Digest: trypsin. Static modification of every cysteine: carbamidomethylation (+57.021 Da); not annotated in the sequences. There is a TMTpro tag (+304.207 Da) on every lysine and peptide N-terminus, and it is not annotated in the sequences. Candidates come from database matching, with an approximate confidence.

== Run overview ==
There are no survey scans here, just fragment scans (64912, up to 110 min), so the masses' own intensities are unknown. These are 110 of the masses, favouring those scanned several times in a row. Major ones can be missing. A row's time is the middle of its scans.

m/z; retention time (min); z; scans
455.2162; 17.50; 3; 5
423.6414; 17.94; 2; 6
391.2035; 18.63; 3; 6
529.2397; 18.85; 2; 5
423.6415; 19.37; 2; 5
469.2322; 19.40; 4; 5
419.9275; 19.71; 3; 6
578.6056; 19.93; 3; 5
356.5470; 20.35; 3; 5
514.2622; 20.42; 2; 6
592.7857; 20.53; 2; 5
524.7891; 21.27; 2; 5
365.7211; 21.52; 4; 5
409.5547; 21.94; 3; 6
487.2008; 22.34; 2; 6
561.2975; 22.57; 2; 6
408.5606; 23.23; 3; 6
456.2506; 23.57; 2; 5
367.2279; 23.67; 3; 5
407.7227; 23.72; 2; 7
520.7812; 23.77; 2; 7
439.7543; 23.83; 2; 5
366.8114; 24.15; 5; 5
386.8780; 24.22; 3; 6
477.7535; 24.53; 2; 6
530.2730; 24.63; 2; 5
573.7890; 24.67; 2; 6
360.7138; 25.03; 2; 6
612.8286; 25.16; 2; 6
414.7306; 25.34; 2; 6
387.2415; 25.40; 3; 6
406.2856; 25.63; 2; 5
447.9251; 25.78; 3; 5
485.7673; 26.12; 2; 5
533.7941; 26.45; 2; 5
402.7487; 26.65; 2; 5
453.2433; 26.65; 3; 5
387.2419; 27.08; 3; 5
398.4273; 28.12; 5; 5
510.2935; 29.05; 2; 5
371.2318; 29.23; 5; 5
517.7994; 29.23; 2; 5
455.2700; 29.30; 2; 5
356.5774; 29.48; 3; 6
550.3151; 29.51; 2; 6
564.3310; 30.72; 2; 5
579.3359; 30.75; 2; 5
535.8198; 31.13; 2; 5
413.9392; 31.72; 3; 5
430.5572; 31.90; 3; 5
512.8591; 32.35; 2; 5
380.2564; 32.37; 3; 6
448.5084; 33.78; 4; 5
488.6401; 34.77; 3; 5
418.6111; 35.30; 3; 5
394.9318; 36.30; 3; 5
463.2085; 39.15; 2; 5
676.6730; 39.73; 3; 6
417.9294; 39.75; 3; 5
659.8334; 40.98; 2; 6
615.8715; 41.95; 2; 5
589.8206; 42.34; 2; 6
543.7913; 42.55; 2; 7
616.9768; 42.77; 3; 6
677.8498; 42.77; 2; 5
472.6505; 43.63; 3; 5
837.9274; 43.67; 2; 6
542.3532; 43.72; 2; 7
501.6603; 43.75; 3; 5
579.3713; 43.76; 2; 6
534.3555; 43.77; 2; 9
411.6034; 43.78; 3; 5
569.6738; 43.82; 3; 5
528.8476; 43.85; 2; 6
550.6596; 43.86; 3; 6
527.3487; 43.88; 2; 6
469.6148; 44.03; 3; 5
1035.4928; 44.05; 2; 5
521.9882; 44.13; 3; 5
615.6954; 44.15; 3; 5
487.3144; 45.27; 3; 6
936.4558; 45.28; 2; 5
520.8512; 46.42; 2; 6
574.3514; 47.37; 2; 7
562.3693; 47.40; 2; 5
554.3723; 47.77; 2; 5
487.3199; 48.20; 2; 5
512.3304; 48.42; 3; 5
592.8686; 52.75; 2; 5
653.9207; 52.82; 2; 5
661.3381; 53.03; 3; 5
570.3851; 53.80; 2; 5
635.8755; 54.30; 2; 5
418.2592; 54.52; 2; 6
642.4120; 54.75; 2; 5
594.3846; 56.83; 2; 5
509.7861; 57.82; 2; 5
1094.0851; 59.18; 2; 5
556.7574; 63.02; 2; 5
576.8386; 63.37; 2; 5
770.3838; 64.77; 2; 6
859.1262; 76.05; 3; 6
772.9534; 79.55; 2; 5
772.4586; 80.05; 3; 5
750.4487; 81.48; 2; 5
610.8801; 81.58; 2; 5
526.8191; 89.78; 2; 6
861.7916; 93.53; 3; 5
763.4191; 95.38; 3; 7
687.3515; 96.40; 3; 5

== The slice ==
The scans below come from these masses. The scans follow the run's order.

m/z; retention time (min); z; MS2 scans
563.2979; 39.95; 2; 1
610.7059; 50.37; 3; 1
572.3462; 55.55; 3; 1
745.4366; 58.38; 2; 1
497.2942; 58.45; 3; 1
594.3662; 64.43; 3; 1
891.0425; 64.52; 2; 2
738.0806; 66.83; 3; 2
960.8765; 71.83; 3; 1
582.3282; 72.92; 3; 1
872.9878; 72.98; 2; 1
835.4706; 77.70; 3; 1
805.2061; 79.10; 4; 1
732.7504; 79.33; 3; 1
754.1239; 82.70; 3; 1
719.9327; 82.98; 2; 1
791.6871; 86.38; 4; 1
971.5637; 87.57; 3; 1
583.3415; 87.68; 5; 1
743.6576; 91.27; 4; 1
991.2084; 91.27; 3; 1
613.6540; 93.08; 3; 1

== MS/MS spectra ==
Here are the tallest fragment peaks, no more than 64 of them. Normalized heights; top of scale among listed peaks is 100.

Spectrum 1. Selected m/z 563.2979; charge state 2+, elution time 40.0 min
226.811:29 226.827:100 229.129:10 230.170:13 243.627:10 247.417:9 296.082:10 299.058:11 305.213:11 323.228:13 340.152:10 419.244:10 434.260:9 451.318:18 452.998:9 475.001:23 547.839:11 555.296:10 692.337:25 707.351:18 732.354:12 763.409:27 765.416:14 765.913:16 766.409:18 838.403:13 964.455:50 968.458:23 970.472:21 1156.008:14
Rank 1: none found

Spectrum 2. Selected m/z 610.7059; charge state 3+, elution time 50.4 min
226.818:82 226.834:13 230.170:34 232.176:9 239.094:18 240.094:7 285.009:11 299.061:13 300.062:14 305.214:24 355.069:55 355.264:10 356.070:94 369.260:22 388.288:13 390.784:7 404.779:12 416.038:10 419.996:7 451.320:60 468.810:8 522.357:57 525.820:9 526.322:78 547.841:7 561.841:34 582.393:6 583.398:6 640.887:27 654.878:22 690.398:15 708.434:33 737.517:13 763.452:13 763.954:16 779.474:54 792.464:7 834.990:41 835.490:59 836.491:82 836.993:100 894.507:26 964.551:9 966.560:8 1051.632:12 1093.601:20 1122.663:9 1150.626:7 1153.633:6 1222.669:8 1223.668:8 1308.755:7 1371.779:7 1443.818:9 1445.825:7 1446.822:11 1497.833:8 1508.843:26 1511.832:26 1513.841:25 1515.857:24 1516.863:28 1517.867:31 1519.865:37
Rank 1: KAQDAWAK
ID confidence: 99%
Fragment matches: whole tag at 305.214, b1²⁺ at 369.260, b2²⁺ at 404.779, y1 at 451.320, b3²⁺ at 468.810, y2 at 522.357, b4²⁺ at 526.322, b5²⁺ at 561.841, b6²⁺ at 654.878, b7²⁺ at 690.398, y3 at 708.434, b1 at 737.517, y4 at 779.474, y5 at 894.507, b4 at 1051.632, y7 at 1093.601, b5 at 1122.663, b6 at 1308.755

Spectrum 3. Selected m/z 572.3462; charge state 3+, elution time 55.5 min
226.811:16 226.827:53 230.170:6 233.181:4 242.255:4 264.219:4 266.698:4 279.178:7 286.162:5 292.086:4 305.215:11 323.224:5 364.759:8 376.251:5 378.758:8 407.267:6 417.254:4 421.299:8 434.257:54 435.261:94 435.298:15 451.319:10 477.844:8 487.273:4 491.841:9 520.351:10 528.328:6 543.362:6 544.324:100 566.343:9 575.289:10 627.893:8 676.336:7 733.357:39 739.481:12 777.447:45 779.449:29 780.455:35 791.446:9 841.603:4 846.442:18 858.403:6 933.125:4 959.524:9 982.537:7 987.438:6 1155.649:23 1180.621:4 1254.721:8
Rank 1: RVPVLIGTGGTNAR
ID confidence: 99%
Fragment matches: whole tag at 305.215, b4²⁺ at 378.758, b5²⁺ at 435.298, b6²⁺ at 491.841, b7²⁺ at 520.351, b2-NH3 at 543.362, precursor-H2O³⁺ at 566.343, y6 at 575.289, b10²⁺ at 627.893, y7 at 676.336, y8 at 733.357, b4-NH3 at 739.481, y9 at 846.442, y10 at 959.524, y12 at 1155.649, y13 at 1254.721

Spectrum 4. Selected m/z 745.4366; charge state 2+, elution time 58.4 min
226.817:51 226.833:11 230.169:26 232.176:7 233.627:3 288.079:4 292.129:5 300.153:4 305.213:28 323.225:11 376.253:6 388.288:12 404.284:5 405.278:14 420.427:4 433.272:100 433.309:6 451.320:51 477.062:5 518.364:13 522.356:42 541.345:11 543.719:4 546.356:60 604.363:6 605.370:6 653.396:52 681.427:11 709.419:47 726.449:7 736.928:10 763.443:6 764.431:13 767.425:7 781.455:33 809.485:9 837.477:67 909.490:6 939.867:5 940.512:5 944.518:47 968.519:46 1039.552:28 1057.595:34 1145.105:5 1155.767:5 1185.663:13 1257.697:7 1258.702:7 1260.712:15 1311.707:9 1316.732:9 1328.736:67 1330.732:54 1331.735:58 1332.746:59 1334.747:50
Rank 1: QIYQMAK
ID confidence: 99%
Fragment matches: int. YQ at 292.129, whole tag at 305.213, a1 at 405.278, b1 at 433.272, y1-H2O at 433.309, y1 at 451.320, a2 at 518.364, y2 at 522.356, b2 at 546.356, y3 at 653.396, a3 at 681.427, b3 at 709.419, precursor-NH3²⁺ at 736.928, y4-H2O at 763.443, y4-NH3 at 764.431, y4 at 781.455, a4 at 809.485, b4 at 837.477, y5 at 944.518, b5 at 968.519, b6 at 1039.552, y6 at 1057.595

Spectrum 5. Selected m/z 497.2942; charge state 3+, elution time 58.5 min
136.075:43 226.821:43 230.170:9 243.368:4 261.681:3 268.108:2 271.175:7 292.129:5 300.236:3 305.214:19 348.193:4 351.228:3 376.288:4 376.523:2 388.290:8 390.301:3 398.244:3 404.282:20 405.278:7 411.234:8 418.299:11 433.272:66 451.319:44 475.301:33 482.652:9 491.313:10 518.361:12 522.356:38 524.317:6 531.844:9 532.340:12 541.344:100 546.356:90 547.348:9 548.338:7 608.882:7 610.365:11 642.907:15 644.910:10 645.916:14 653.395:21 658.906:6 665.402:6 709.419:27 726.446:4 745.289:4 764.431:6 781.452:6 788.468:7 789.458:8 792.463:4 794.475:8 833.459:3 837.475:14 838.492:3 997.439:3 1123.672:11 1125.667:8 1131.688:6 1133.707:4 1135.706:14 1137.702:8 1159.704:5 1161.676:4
The same neutral mass as scan 4, in a different charge state and at about the same time. Recurring here: scan 4's b1, b2, b3, b4, y1, y2, y3 and y4.
Rank 1: QIYQMAK
ID confidence: 99%
Fragment matches: Imm-Y at 136.075, y2²⁺ at 261.681, int. YQ at 292.129, whole tag at 305.214, a1 at 405.278, b1 at 433.272, y1 at 451.319, a2 at 518.361, y2 at 522.356, b2 at 546.356, y3 at 653.395, b3 at 709.419, y4-NH3 at 764.431, y4 at 781.452, b4 at 837.475

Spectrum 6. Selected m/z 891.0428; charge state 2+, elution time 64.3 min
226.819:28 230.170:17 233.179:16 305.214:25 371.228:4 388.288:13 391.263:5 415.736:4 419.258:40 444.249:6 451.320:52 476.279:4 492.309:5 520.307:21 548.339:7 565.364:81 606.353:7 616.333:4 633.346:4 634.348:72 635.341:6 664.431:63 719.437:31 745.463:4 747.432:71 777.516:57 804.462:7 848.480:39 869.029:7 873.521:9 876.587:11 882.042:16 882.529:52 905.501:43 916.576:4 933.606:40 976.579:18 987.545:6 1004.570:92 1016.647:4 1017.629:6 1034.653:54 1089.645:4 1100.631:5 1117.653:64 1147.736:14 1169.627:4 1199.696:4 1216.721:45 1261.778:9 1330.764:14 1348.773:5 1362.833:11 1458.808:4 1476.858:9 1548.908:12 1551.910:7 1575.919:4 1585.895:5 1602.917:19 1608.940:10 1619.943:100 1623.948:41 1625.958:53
Rank 1: NTNITGVIVNK
ID confidence: 99%
Fragment matches: whole tag at 305.214, int. ITGV at 371.228, a1 at 391.263, b1 at 419.258, y1 at 451.320, a2 at 492.309, b2 at 520.307, y2-NH3 at 548.339, y2 at 565.364, a3 at 606.353, b3-H2O at 616.333, b3 at 634.348, y3 at 664.431, a4 at 719.437, b4 at 747.432, y4 at 777.516, b5 at 848.480, y5 at 876.587, precursor-H2O²⁺ at 882.042, precursor-NH3²⁺ at 882.529, b6 at 905.501, y6-NH3 at 916.576, y6 at 933.606, a7 at 976.579, b7-NH3 at 987.545, b7 at 1004.570, y7-H2O at 1016.647, y7-NH3 at 1017.629, y7 at 1034.653, b8-NH3 at 1100.631, b8 at 1117.653, y8 at 1147.736, b9-NH3 at 1199.696, b9 at 1216.721, y9 at 1261.778, b10 at 1330.764, y10 at 1362.833

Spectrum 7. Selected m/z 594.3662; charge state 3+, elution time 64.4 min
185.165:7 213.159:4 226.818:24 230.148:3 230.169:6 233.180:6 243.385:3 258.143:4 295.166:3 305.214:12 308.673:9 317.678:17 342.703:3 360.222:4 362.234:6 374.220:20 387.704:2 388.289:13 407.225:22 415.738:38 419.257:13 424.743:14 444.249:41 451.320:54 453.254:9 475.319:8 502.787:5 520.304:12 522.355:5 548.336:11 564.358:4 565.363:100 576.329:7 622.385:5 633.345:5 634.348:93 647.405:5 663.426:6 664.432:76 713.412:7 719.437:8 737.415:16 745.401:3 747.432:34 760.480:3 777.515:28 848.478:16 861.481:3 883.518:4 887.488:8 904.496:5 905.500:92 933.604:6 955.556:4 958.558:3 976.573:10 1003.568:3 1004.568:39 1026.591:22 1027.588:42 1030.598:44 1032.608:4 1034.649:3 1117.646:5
Same neutral mass as scan 6, in a different charge state and at about the same time. Recurring here: that scan's b7, b8, y1, y2, y3, y4, y6 and y7.
Rank 1: NTNITGVIVNK
ID confidence: 99%
Fragment matches: int. VI-CO at 185.165, int. VI at 213.159, int. TGV at 258.143, whole tag at 305.214, b1 at 419.257, y1 at 451.320, b2 at 520.304, y2-NH3 at 548.336, y2 at 565.363, y9-H2O²⁺ at 622.385, b3 at 634.348, y3-NH3 at 647.405, y3 at 664.432, a4 at 719.437, b4 at 747.432, y4 at 777.515, b5 at 848.478, b6-H2O at 887.488, b6 at 905.500, y6 at 933.604, a7 at 976.573, b7 at 1004.568, y7 at 1034.649, b8 at 1117.646

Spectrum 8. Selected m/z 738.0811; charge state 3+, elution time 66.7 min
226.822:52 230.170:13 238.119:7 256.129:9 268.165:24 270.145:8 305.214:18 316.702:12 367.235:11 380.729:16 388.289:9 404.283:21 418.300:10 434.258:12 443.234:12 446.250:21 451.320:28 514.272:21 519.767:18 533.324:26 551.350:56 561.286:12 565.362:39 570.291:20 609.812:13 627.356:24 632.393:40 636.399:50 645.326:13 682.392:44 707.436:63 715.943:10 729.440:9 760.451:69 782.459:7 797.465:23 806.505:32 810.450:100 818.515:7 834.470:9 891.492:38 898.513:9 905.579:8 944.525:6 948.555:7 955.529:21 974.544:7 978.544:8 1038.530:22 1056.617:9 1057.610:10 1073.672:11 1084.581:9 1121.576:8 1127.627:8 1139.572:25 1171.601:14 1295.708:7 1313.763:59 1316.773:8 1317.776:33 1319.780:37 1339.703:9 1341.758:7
Rank 1: EVVQMM(ox)TPAVVAANK
ID confidence: 99%
Fragment matches: int. PAV at 268.165, int. TPA at 270.145, whole tag at 305.214, int. PAVV at 367.235, b1 at 434.258, y1 at 451.320, b2 at 533.324, y2 at 565.362, b3 at 632.393, y3 at 636.399, y4 at 707.436, b4 at 760.451, y5 at 806.505, b5 at 891.492, y6 at 905.579, b6 at 1038.530, y8 at 1073.672, b7 at 1139.572

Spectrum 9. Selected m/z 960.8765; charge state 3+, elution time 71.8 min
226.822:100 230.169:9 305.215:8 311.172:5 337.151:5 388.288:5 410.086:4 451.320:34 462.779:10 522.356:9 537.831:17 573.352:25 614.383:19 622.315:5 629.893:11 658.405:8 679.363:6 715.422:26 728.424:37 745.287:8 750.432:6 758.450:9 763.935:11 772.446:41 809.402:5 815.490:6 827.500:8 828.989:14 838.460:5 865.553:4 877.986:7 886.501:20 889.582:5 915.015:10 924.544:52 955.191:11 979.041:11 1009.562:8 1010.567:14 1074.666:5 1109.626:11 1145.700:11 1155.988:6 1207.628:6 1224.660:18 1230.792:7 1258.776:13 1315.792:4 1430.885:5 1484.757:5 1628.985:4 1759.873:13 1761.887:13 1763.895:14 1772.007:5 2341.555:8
Rank 1: RLTTIANALGNNIN(deam)GQPVNYK
ID confidence: 99%
Fragment matches: whole tag at 305.215, int. PVN at 311.172, y1 at 451.320, y5²⁺ at 462.779, b7²⁺ at 537.831, b8²⁺ at 573.352, y2 at 614.383, b9²⁺ at 629.893, b10²⁺ at 658.405, b11²⁺ at 715.422, y3 at 728.424, b12-NH3²⁺ at 763.935, b12²⁺ at 772.446, y4 at 827.500, b13²⁺ at 828.989, b14-NH3²⁺ at 877.986, b14²⁺ at 886.501, b5 at 889.582, b15²⁺ at 915.015, y5 at 924.544, precursor-NH3³⁺ at 955.191, b16²⁺ at 979.041, b7 at 1074.666, y7 at 1109.626, b8 at 1145.700, y8-NH3 at 1207.628, y8 at 1224.660, a9 at 1230.792, b9 at 1258.776, b10 at 1315.792, b14 at 1772.007

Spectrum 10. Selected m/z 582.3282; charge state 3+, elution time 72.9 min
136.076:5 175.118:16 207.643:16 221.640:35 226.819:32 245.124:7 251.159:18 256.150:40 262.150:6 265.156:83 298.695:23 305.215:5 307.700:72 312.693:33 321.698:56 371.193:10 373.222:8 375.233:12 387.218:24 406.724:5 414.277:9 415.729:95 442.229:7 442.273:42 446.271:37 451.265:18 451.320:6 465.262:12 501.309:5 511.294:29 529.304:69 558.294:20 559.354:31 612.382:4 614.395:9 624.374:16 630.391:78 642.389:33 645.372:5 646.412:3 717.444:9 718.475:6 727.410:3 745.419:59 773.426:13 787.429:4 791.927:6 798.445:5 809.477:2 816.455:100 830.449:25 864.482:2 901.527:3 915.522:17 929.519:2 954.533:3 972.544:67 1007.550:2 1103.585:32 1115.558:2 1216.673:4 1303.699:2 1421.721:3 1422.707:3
Rank 1: HSLMGVADALAISR
ID confidence: 99%
Fragment matches: y1 at 175.118, b1²⁺ at 221.640, y2-NH3 at 245.124, b2-H2O²⁺ at 256.150, y2 at 262.150, b2²⁺ at 265.156, whole tag at 305.215, b3-H2O²⁺ at 312.693, b3²⁺ at 321.698, int. ADAL at 371.193, y3 at 375.233, b4²⁺ at 387.218, b5-H2O²⁺ at 406.724, a1 at 414.277, b5²⁺ at 415.729, b1 at 442.273, y4 at 446.271, b6²⁺ at 465.262, a2 at 501.309, b2-H2O at 511.294, b2 at 529.304, b8²⁺ at 558.294, y5 at 559.354, y6-H2O at 612.382, a3 at 614.395, b3-H2O at 624.374, y6 at 630.391, b3 at 642.389, y7-H2O at 727.410, y7 at 745.419, b4 at 773.426, y8-H2O at 798.445, y8 at 816.455, b5 at 830.449, a6 at 901.527, y9 at 915.522, b6 at 929.519, y10-H2O at 954.533, y10 at 972.544, y11 at 1103.585, y12 at 1216.673, y13 at 1303.699

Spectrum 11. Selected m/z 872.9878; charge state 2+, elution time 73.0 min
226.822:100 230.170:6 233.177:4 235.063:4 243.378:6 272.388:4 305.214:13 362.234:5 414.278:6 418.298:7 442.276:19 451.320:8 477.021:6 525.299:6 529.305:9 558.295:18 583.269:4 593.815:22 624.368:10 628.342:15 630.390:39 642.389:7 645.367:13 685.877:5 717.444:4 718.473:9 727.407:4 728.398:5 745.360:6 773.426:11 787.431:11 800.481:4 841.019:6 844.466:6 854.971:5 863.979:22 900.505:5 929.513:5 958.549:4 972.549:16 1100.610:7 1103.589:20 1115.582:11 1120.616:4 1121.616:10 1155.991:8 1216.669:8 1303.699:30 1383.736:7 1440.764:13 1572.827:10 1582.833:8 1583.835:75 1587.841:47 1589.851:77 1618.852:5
The same neutral mass as scan 10, at another charge and at about the same time. The peaks in common include scan 10's b4, b6, b8²⁺, y6, y10, y11, y12 and y13.
Rank 1: HSLMGVADALAISR
ID confidence: 99%
Fragment matches: whole tag at 305.214, a1 at 414.278, b1 at 442.276, b2 at 529.305, b8²⁺ at 558.295, b9²⁺ at 593.815, b3-H2O at 624.368, y6 at 630.390, b3 at 642.389, b11²⁺ at 685.877, y7-H2O at 727.407, y7-NH3 at 728.398, b4 at 773.426, precursor-H2O²⁺ at 863.979, b6 at 929.513, y10 at 972.549, y11 at 1103.589, b8 at 1115.582, y12 at 1216.669, y13 at 1303.699
Another precursor seems to contribute: GYVYIAQPPLYR, charge 2, m/z 872.49; its peaks: b2 at 525.299, y5 at 645.367, b4 at 787.431, y7 at 844.466, y9 at 1120.616

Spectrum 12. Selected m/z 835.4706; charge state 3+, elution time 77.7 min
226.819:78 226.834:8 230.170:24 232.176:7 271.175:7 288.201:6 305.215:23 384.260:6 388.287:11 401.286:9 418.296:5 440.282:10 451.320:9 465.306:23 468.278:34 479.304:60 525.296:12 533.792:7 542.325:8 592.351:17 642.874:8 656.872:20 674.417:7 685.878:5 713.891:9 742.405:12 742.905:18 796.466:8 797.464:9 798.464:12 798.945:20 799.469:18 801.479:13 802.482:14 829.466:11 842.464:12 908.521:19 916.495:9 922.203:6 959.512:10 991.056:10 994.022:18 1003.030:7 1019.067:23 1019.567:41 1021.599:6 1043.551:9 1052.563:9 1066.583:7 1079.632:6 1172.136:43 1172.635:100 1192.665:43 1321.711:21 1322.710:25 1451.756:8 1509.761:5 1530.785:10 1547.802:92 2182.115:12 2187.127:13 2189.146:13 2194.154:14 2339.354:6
Rank 1: YGKPEEGGGLSFSSVLIR
ID confidence: 99%
Fragment matches: y2-NH3 at 271.175, y2 at 288.201, whole tag at 305.215, y3-NH3 at 384.260, y3 at 401.286, a1 at 440.282, b1 at 468.278, b3²⁺ at 479.304, b2 at 525.296, b5²⁺ at 592.351, b6²⁺ at 656.872, y6 at 674.417, b8²⁺ at 713.891, b9²⁺ at 742.405, b9²⁺ 13C at 742.905, b10²⁺ at 798.945, precursor-H2O³⁺ at 829.466, b11²⁺ at 842.464, y8 at 908.521, b13²⁺ at 959.512, b14-H2O²⁺ at 994.022, b14²⁺ at 1003.030, y17²⁺ at 1019.067, y17²⁺ 13C at 1019.567, y9 at 1021.599, b15-H2O²⁺ at 1043.551, b15²⁺ at 1052.563, y12 at 1192.665, y13 at 1321.711, y13 13C at 1322.710, y15-NH3 at 1530.785, y15 at 1547.802

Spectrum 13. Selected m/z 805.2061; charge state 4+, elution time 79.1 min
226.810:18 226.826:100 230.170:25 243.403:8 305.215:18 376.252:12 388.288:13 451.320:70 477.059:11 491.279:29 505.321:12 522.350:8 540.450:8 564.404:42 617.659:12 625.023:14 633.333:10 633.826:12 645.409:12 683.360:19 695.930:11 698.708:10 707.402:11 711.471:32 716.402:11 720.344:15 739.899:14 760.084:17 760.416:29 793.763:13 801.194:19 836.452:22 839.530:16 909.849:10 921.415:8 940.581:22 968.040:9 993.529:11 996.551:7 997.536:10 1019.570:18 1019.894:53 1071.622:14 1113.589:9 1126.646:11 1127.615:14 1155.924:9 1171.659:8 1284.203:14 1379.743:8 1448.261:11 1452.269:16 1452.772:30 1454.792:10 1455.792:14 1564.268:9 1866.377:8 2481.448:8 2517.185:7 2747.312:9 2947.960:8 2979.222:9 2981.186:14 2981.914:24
Rank 1: ADGGDKGKTEQFMTQFLK
ID confidence: 99%
Fragment matches: whole tag at 305.215, b1 at 376.252, y1 at 451.320, b2 at 491.279, y2 at 564.404, y3 at 711.471, b12³⁺ at 716.402, b5 at 720.344, b13³⁺ at 760.084, b13³⁺ 13C at 760.416, b14³⁺ at 793.763, b15³⁺ at 836.452, y4 at 839.530, y16³⁺ at 909.849, y5 at 940.581, y11-NH3²⁺ at 996.551, y6 at 1071.622, y13-NH3 at 2481.448

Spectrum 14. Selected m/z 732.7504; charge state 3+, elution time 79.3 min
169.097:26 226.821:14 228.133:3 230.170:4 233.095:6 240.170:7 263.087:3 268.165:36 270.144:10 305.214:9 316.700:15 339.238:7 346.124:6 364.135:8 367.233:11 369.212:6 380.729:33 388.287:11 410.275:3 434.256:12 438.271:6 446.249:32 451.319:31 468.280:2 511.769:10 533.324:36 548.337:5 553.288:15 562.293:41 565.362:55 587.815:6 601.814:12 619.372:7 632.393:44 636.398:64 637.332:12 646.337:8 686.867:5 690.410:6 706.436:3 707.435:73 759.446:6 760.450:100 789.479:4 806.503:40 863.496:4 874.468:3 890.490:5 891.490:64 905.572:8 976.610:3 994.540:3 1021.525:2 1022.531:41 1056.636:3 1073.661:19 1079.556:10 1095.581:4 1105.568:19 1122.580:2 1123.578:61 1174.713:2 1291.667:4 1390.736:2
Relative to scan 8, this peptide measures about 15.99 Da lighter. Recurring here: that scan's b5, y1, y2, y3, y4, y5, y6 and y8. Moved by the same mass: that scan's b6 to 1022.531, b7 to 1123.578.
Rank 1: EVVQMMTPAVVAANK
ID confidence: 99%
Fragment matches: int. PA at 169.097, int. VQ at 228.133, int. MT at 233.095, int. MM at 263.087, int. PAV at 268.165, int. TPA at 270.144, whole tag at 305.214, int. MMT-H2O at 346.124, int. MMT at 364.135, int. PAVV at 367.233, int. TPAV at 369.212, b1 at 434.256, int. PAVVA at 438.271, y1 at 451.319, b2 at 533.324, y2-NH3 at 548.337, y2 at 565.362, y3-NH3 at 619.372, b3 at 632.393, y3 at 636.398, y4-NH3 at 690.410, y4 at 707.435, b4 at 760.450, y5-NH3 at 789.479, y5 at 806.503, a5 at 863.496, b5-NH3 at 874.468, b5 at 891.490, y6 at 905.572, y7 at 976.610, a6 at 994.540, b6 at 1022.531, y8-NH3 at 1056.636, y8 at 1073.661, a7 at 1095.581, b7-H2O at 1105.568, b7 at 1123.578, y9 at 1174.713, b9 at 1291.667, b10 at 1390.736

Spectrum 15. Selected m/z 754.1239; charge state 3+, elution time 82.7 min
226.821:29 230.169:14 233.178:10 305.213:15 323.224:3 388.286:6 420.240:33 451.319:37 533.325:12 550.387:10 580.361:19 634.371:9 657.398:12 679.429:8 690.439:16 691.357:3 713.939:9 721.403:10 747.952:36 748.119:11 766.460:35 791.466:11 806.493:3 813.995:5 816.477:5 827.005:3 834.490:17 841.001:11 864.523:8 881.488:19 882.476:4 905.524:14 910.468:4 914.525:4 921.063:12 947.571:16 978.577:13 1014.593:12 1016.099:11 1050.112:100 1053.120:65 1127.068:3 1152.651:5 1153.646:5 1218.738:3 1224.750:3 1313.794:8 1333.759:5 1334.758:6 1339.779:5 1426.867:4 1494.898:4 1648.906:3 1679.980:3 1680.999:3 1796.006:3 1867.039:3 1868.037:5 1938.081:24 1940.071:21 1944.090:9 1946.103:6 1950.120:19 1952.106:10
Rank 1: DITSLIKDSVEK
ID confidence: 99%
Fragment matches: whole tag at 305.213, b1 at 420.240, y1 at 451.319, b2 at 533.325, y2 at 580.361, b3 at 634.371, y6²⁺ at 657.398, y3 at 679.429, b7²⁺ at 690.439, y7²⁺ at 713.939, b4 at 721.403, b8²⁺ at 747.952, precursor-H2O³⁺ at 748.119, y4 at 766.460, b9²⁺ at 791.466, a5 at 806.493, y9²⁺ at 813.995, b5-H2O at 816.477, b5 at 834.490, b10²⁺ at 841.001, y10²⁺ at 864.523, y5 at 881.488, b11²⁺ at 905.524, y11²⁺ at 921.063, b6 at 947.571, y6 at 1313.794, y7 at 1426.867, b8 at 1494.898, b10 at 1680.999

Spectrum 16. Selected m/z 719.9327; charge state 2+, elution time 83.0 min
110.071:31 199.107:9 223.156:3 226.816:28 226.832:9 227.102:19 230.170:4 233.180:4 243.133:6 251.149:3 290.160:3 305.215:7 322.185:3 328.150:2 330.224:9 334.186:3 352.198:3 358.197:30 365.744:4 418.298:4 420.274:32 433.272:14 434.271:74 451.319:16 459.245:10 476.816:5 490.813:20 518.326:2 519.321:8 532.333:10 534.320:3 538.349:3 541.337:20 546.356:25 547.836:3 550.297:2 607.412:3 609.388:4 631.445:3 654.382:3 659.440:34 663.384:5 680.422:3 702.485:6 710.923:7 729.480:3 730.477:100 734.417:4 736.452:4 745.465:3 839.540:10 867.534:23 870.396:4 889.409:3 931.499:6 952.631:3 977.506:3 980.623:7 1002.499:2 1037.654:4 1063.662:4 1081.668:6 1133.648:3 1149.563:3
Rank 1: QILAHLTPEL
ID confidence: 99%
Fragment matches: Imm-H at 110.071, int. TP at 199.107, int. HL-CO at 223.156, int. PE at 227.102, y2-H2O at 243.133, int. HL at 251.149, whole tag at 305.215, int. LAH at 322.185, int. TPE at 328.150, int. HLT-H2O at 334.186, int. HLT at 352.198, y3 at 358.197, b1 at 433.272, b5²⁺ at 434.271, y4 at 459.245, b6²⁺ at 490.813, b7-H2O²⁺ at 532.333, b7²⁺ at 541.337, b2 at 546.356, a3 at 631.445, b9²⁺ at 654.382, b3 at 659.440, a4 at 702.485, precursor-H2O²⁺ at 710.923, b4 at 730.477, a5 at 839.540, b5 at 867.534, a6 at 952.631, b6 at 980.623, b7-H2O at 1063.662, b7 at 1081.668

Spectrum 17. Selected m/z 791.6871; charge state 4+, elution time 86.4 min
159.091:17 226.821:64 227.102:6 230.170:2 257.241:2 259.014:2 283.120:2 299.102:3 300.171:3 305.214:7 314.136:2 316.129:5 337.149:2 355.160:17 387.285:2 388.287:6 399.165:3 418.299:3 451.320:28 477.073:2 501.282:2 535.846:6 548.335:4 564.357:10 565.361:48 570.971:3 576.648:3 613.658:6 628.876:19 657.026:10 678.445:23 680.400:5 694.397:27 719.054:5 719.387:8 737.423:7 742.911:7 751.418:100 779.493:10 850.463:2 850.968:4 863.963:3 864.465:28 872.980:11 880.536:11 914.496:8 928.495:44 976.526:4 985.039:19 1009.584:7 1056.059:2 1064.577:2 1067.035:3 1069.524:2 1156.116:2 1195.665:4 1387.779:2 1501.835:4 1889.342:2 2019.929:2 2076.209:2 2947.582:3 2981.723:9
Rank 1: YKGLGEMNPEQLWETTLNK
ID confidence: 99%
Fragment matches: Imm-W at 159.091, int. PE at 227.102, int. LW at 300.171, whole tag at 305.214, int. WE at 316.129, int. PEQ-H2O at 337.149, int. PEQ at 355.160, y1 at 451.320, b4²⁺ at 535.846, y2-NH3 at 548.335, b5²⁺ at 564.357, y2 at 565.361, b6²⁺ at 628.876, y3 at 678.445, b7²⁺ at 694.397, b8-NH3²⁺ at 742.911, b8²⁺ at 751.418, y4 at 779.493, b10²⁺ at 864.465, y5 at 880.536, b11²⁺ at 928.495, b12-NH3²⁺ at 976.526, b12²⁺ at 985.039, y6 at 1009.584, y7 at 1195.665, b7 at 1387.779, b8 at 1501.835

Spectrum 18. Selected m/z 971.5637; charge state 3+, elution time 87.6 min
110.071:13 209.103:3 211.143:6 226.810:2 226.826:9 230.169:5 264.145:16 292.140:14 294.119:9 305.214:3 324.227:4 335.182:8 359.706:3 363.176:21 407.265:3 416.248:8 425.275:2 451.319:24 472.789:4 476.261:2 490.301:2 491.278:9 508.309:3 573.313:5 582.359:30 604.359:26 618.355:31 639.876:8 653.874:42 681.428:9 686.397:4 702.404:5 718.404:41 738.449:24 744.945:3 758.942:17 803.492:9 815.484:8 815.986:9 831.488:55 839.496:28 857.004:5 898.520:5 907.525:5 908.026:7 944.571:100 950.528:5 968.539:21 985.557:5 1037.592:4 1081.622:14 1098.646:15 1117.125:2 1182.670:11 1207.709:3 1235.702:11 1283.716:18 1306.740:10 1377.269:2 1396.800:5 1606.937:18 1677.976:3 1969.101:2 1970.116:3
Rank 1: GELNILPGHAPLITTLETGVMK
ID confidence: 99%
Fragment matches: Imm-H at 110.071, int. HA at 209.103, int. LP at 211.143, int. PGH at 292.140, whole tag at 305.214, int. ILP at 324.227, int. PGHA at 363.176, int. PLIT at 425.275, y1 at 451.319, y6-NH3²⁺ at 476.261, b2 at 491.278, int. PGHAPL at 573.313, y2 at 582.359, b3 at 604.359, b9²⁺ at 618.355, b10²⁺ at 653.874, y3 at 681.428, b11²⁺ at 702.404, b4 at 718.404, y4 at 738.449, b12²⁺ at 758.942, a5 at 803.492, b13²⁺ at 815.484, b13²⁺ 13C at 815.986, b5 at 831.488, y5 at 839.496, b14-H2O²⁺ at 857.004, b15-H2O²⁺ at 907.525, y14²⁺ at 908.026, b6 at 944.571, y6-H2O at 950.528, y6 at 968.539, b17²⁺ at 1037.592, y7 at 1081.622, b8 at 1098.646, y8 at 1182.670, a9 at 1207.709, b9 at 1235.702, y9 at 1283.716, b10 at 1306.740, y10 at 1396.800, y12 at 1606.937, y13 at 1677.976, y16 at 1969.101, y16 13C at 1970.116

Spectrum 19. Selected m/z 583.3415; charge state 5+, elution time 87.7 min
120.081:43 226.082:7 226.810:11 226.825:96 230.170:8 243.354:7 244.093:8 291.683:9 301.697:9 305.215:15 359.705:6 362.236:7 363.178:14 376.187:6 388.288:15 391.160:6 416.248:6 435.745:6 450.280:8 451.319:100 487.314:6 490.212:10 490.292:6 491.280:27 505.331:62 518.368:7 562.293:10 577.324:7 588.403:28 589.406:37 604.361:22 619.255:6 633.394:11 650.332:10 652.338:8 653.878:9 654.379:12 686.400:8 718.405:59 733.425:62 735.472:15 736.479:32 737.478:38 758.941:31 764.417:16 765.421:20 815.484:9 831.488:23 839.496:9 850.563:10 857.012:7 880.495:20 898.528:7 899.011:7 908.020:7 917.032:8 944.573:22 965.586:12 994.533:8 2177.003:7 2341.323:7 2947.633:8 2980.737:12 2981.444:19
The same neutral mass as scan 18, at another charge and at about the same time. The peaks in common include scan 18's b5, b6, b10²⁺, b12²⁺, b13²⁺, y1, y5 and y14²⁺.
Rank 1: GELNILPGHAPLITTLETGVMK
ID confidence: 99%
Fragment matches: y2²⁺ at 291.683, whole tag at 305.215, b1 at 362.236, int. PGHA at 363.178, y1 at 451.319, b2 at 491.280, b3 at 604.361, b10²⁺ at 653.878, b10²⁺ 13C at 654.379, b4 at 718.405, b12²⁺ at 758.941, b13²⁺ at 815.484, b5 at 831.488, y5 at 839.496, y14-H2O²⁺ at 899.011, y14²⁺ at 908.020, b6 at 944.573

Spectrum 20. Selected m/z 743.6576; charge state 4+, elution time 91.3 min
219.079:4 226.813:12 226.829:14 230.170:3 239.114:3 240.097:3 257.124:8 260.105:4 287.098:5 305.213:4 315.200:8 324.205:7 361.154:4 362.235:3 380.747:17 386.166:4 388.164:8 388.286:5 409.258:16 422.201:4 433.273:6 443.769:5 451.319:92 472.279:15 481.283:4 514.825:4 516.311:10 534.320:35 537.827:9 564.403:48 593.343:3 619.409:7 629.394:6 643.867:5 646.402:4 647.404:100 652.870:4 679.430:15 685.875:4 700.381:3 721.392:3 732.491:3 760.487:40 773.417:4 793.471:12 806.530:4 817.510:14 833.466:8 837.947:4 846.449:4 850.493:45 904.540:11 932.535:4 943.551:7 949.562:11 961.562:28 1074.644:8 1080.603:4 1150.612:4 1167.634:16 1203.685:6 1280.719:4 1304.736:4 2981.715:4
Rank 1: GATLIGSGIETMQQISMVGNDLK
ID confidence: 99%
Fragment matches: int. SM at 219.079, int. QQ at 257.124, int. MQ at 260.105, int. GND at 287.098, whole tag at 305.213, int. TMQ at 361.154, b1 at 362.235, int. VGND at 386.166, int. MQQ at 388.164, b2 at 433.273, y1 at 451.319, b3-H2O at 516.311, b3 at 534.320, y2 at 564.403, a4 at 619.409, b4-H2O at 629.394, b4 at 647.404, y3 at 679.430, a5 at 732.491, b5 at 760.487, y4 at 793.471, b6 at 817.510, y5-NH3 at 833.466, y5 at 850.493, b7 at 904.540, y6-NH3 at 932.535, b8-H2O at 943.551, y6 at 949.562, b8 at 961.562, b9 at 1074.644, y7 at 1080.603, y8-NH3 at 1150.612, y8 at 1167.634, b10 at 1203.685, y9 at 1280.719, b11 at 1304.736

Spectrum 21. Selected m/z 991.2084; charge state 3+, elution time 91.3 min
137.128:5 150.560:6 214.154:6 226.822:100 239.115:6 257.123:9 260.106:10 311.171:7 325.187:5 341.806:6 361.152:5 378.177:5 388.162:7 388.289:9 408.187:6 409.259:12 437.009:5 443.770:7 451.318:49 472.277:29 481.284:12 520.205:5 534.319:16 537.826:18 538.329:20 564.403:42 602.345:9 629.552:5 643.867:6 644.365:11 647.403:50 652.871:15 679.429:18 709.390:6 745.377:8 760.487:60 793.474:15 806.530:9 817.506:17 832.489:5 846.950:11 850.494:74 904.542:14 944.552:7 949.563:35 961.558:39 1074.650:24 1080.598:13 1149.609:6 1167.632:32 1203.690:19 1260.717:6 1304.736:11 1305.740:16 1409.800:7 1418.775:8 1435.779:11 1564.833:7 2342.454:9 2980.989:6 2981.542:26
The same neutral mass as scan 20, at another charge and at about the same time. Shared peaks include scan 20's y1, y2, y3, y4, y5, y6, y7 and y8.
Rank 1: GATLIGSGIETMQQISMVGNDLK
ID confidence: 99%
Fragment matches: int. QQ at 257.123, int. MQ at 260.106, int. TMQ at 361.152, int. MQQ at 388.162, y1 at 451.318, b3 at 534.319, y2 at 564.403, b4 at 647.403, y3 at 679.429, b5 at 760.487, y4 at 793.474, b6 at 817.506, y5-H2O at 832.489, y5 at 850.494, b7 at 904.542, y6 at 949.563, b8 at 961.558, b9 at 1074.650, y7 at 1080.598, y8 at 1167.632, b10 at 1203.690, b11 at 1304.736, b11 13C at 1305.740, b12 at 1435.779

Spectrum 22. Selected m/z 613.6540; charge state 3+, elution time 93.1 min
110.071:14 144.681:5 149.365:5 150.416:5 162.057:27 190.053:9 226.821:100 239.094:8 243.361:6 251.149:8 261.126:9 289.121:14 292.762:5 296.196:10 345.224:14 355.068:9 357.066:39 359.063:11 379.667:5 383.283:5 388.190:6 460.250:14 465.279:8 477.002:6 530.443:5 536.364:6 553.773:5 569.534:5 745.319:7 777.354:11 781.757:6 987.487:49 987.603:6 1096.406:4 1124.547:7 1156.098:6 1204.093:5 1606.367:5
Rank 1: none found

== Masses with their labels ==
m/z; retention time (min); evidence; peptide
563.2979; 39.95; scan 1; unknown
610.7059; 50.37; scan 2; KAQDAWAK
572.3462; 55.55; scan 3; RVPVLIGTGGTNAR
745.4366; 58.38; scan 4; QIYQMAK
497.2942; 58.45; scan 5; QIYQMAK
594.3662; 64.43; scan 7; NTNITGVIVNK
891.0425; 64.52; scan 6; NTNITGVIVNK
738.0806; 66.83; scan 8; EVVQMM(ox)TPAVVAANK
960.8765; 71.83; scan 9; RLTTIANALGNNIN(deam)GQPVNYK
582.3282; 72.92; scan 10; HSLMGVADALAISR
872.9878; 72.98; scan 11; HSLMGVADALAISR
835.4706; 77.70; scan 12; YGKPEEGGGLSFSSVLIR
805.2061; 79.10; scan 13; ADGGDKGKTEQFMTQFLK
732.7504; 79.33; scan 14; EVVQMMTPAVVAANK
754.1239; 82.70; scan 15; DITSLIKDSVEK
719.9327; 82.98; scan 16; QILAHLTPEL
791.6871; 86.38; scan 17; YKGLGEMNPEQLWETTLNK
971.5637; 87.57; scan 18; GELNILPGHAPLITTLETGVMK
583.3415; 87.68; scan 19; GELNILPGHAPLITTLETGVMK
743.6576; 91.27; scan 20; GATLIGSGIETMQQISMVGNDLK
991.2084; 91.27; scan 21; GATLIGSGIETMQQISMVGNDLK
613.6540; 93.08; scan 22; unknown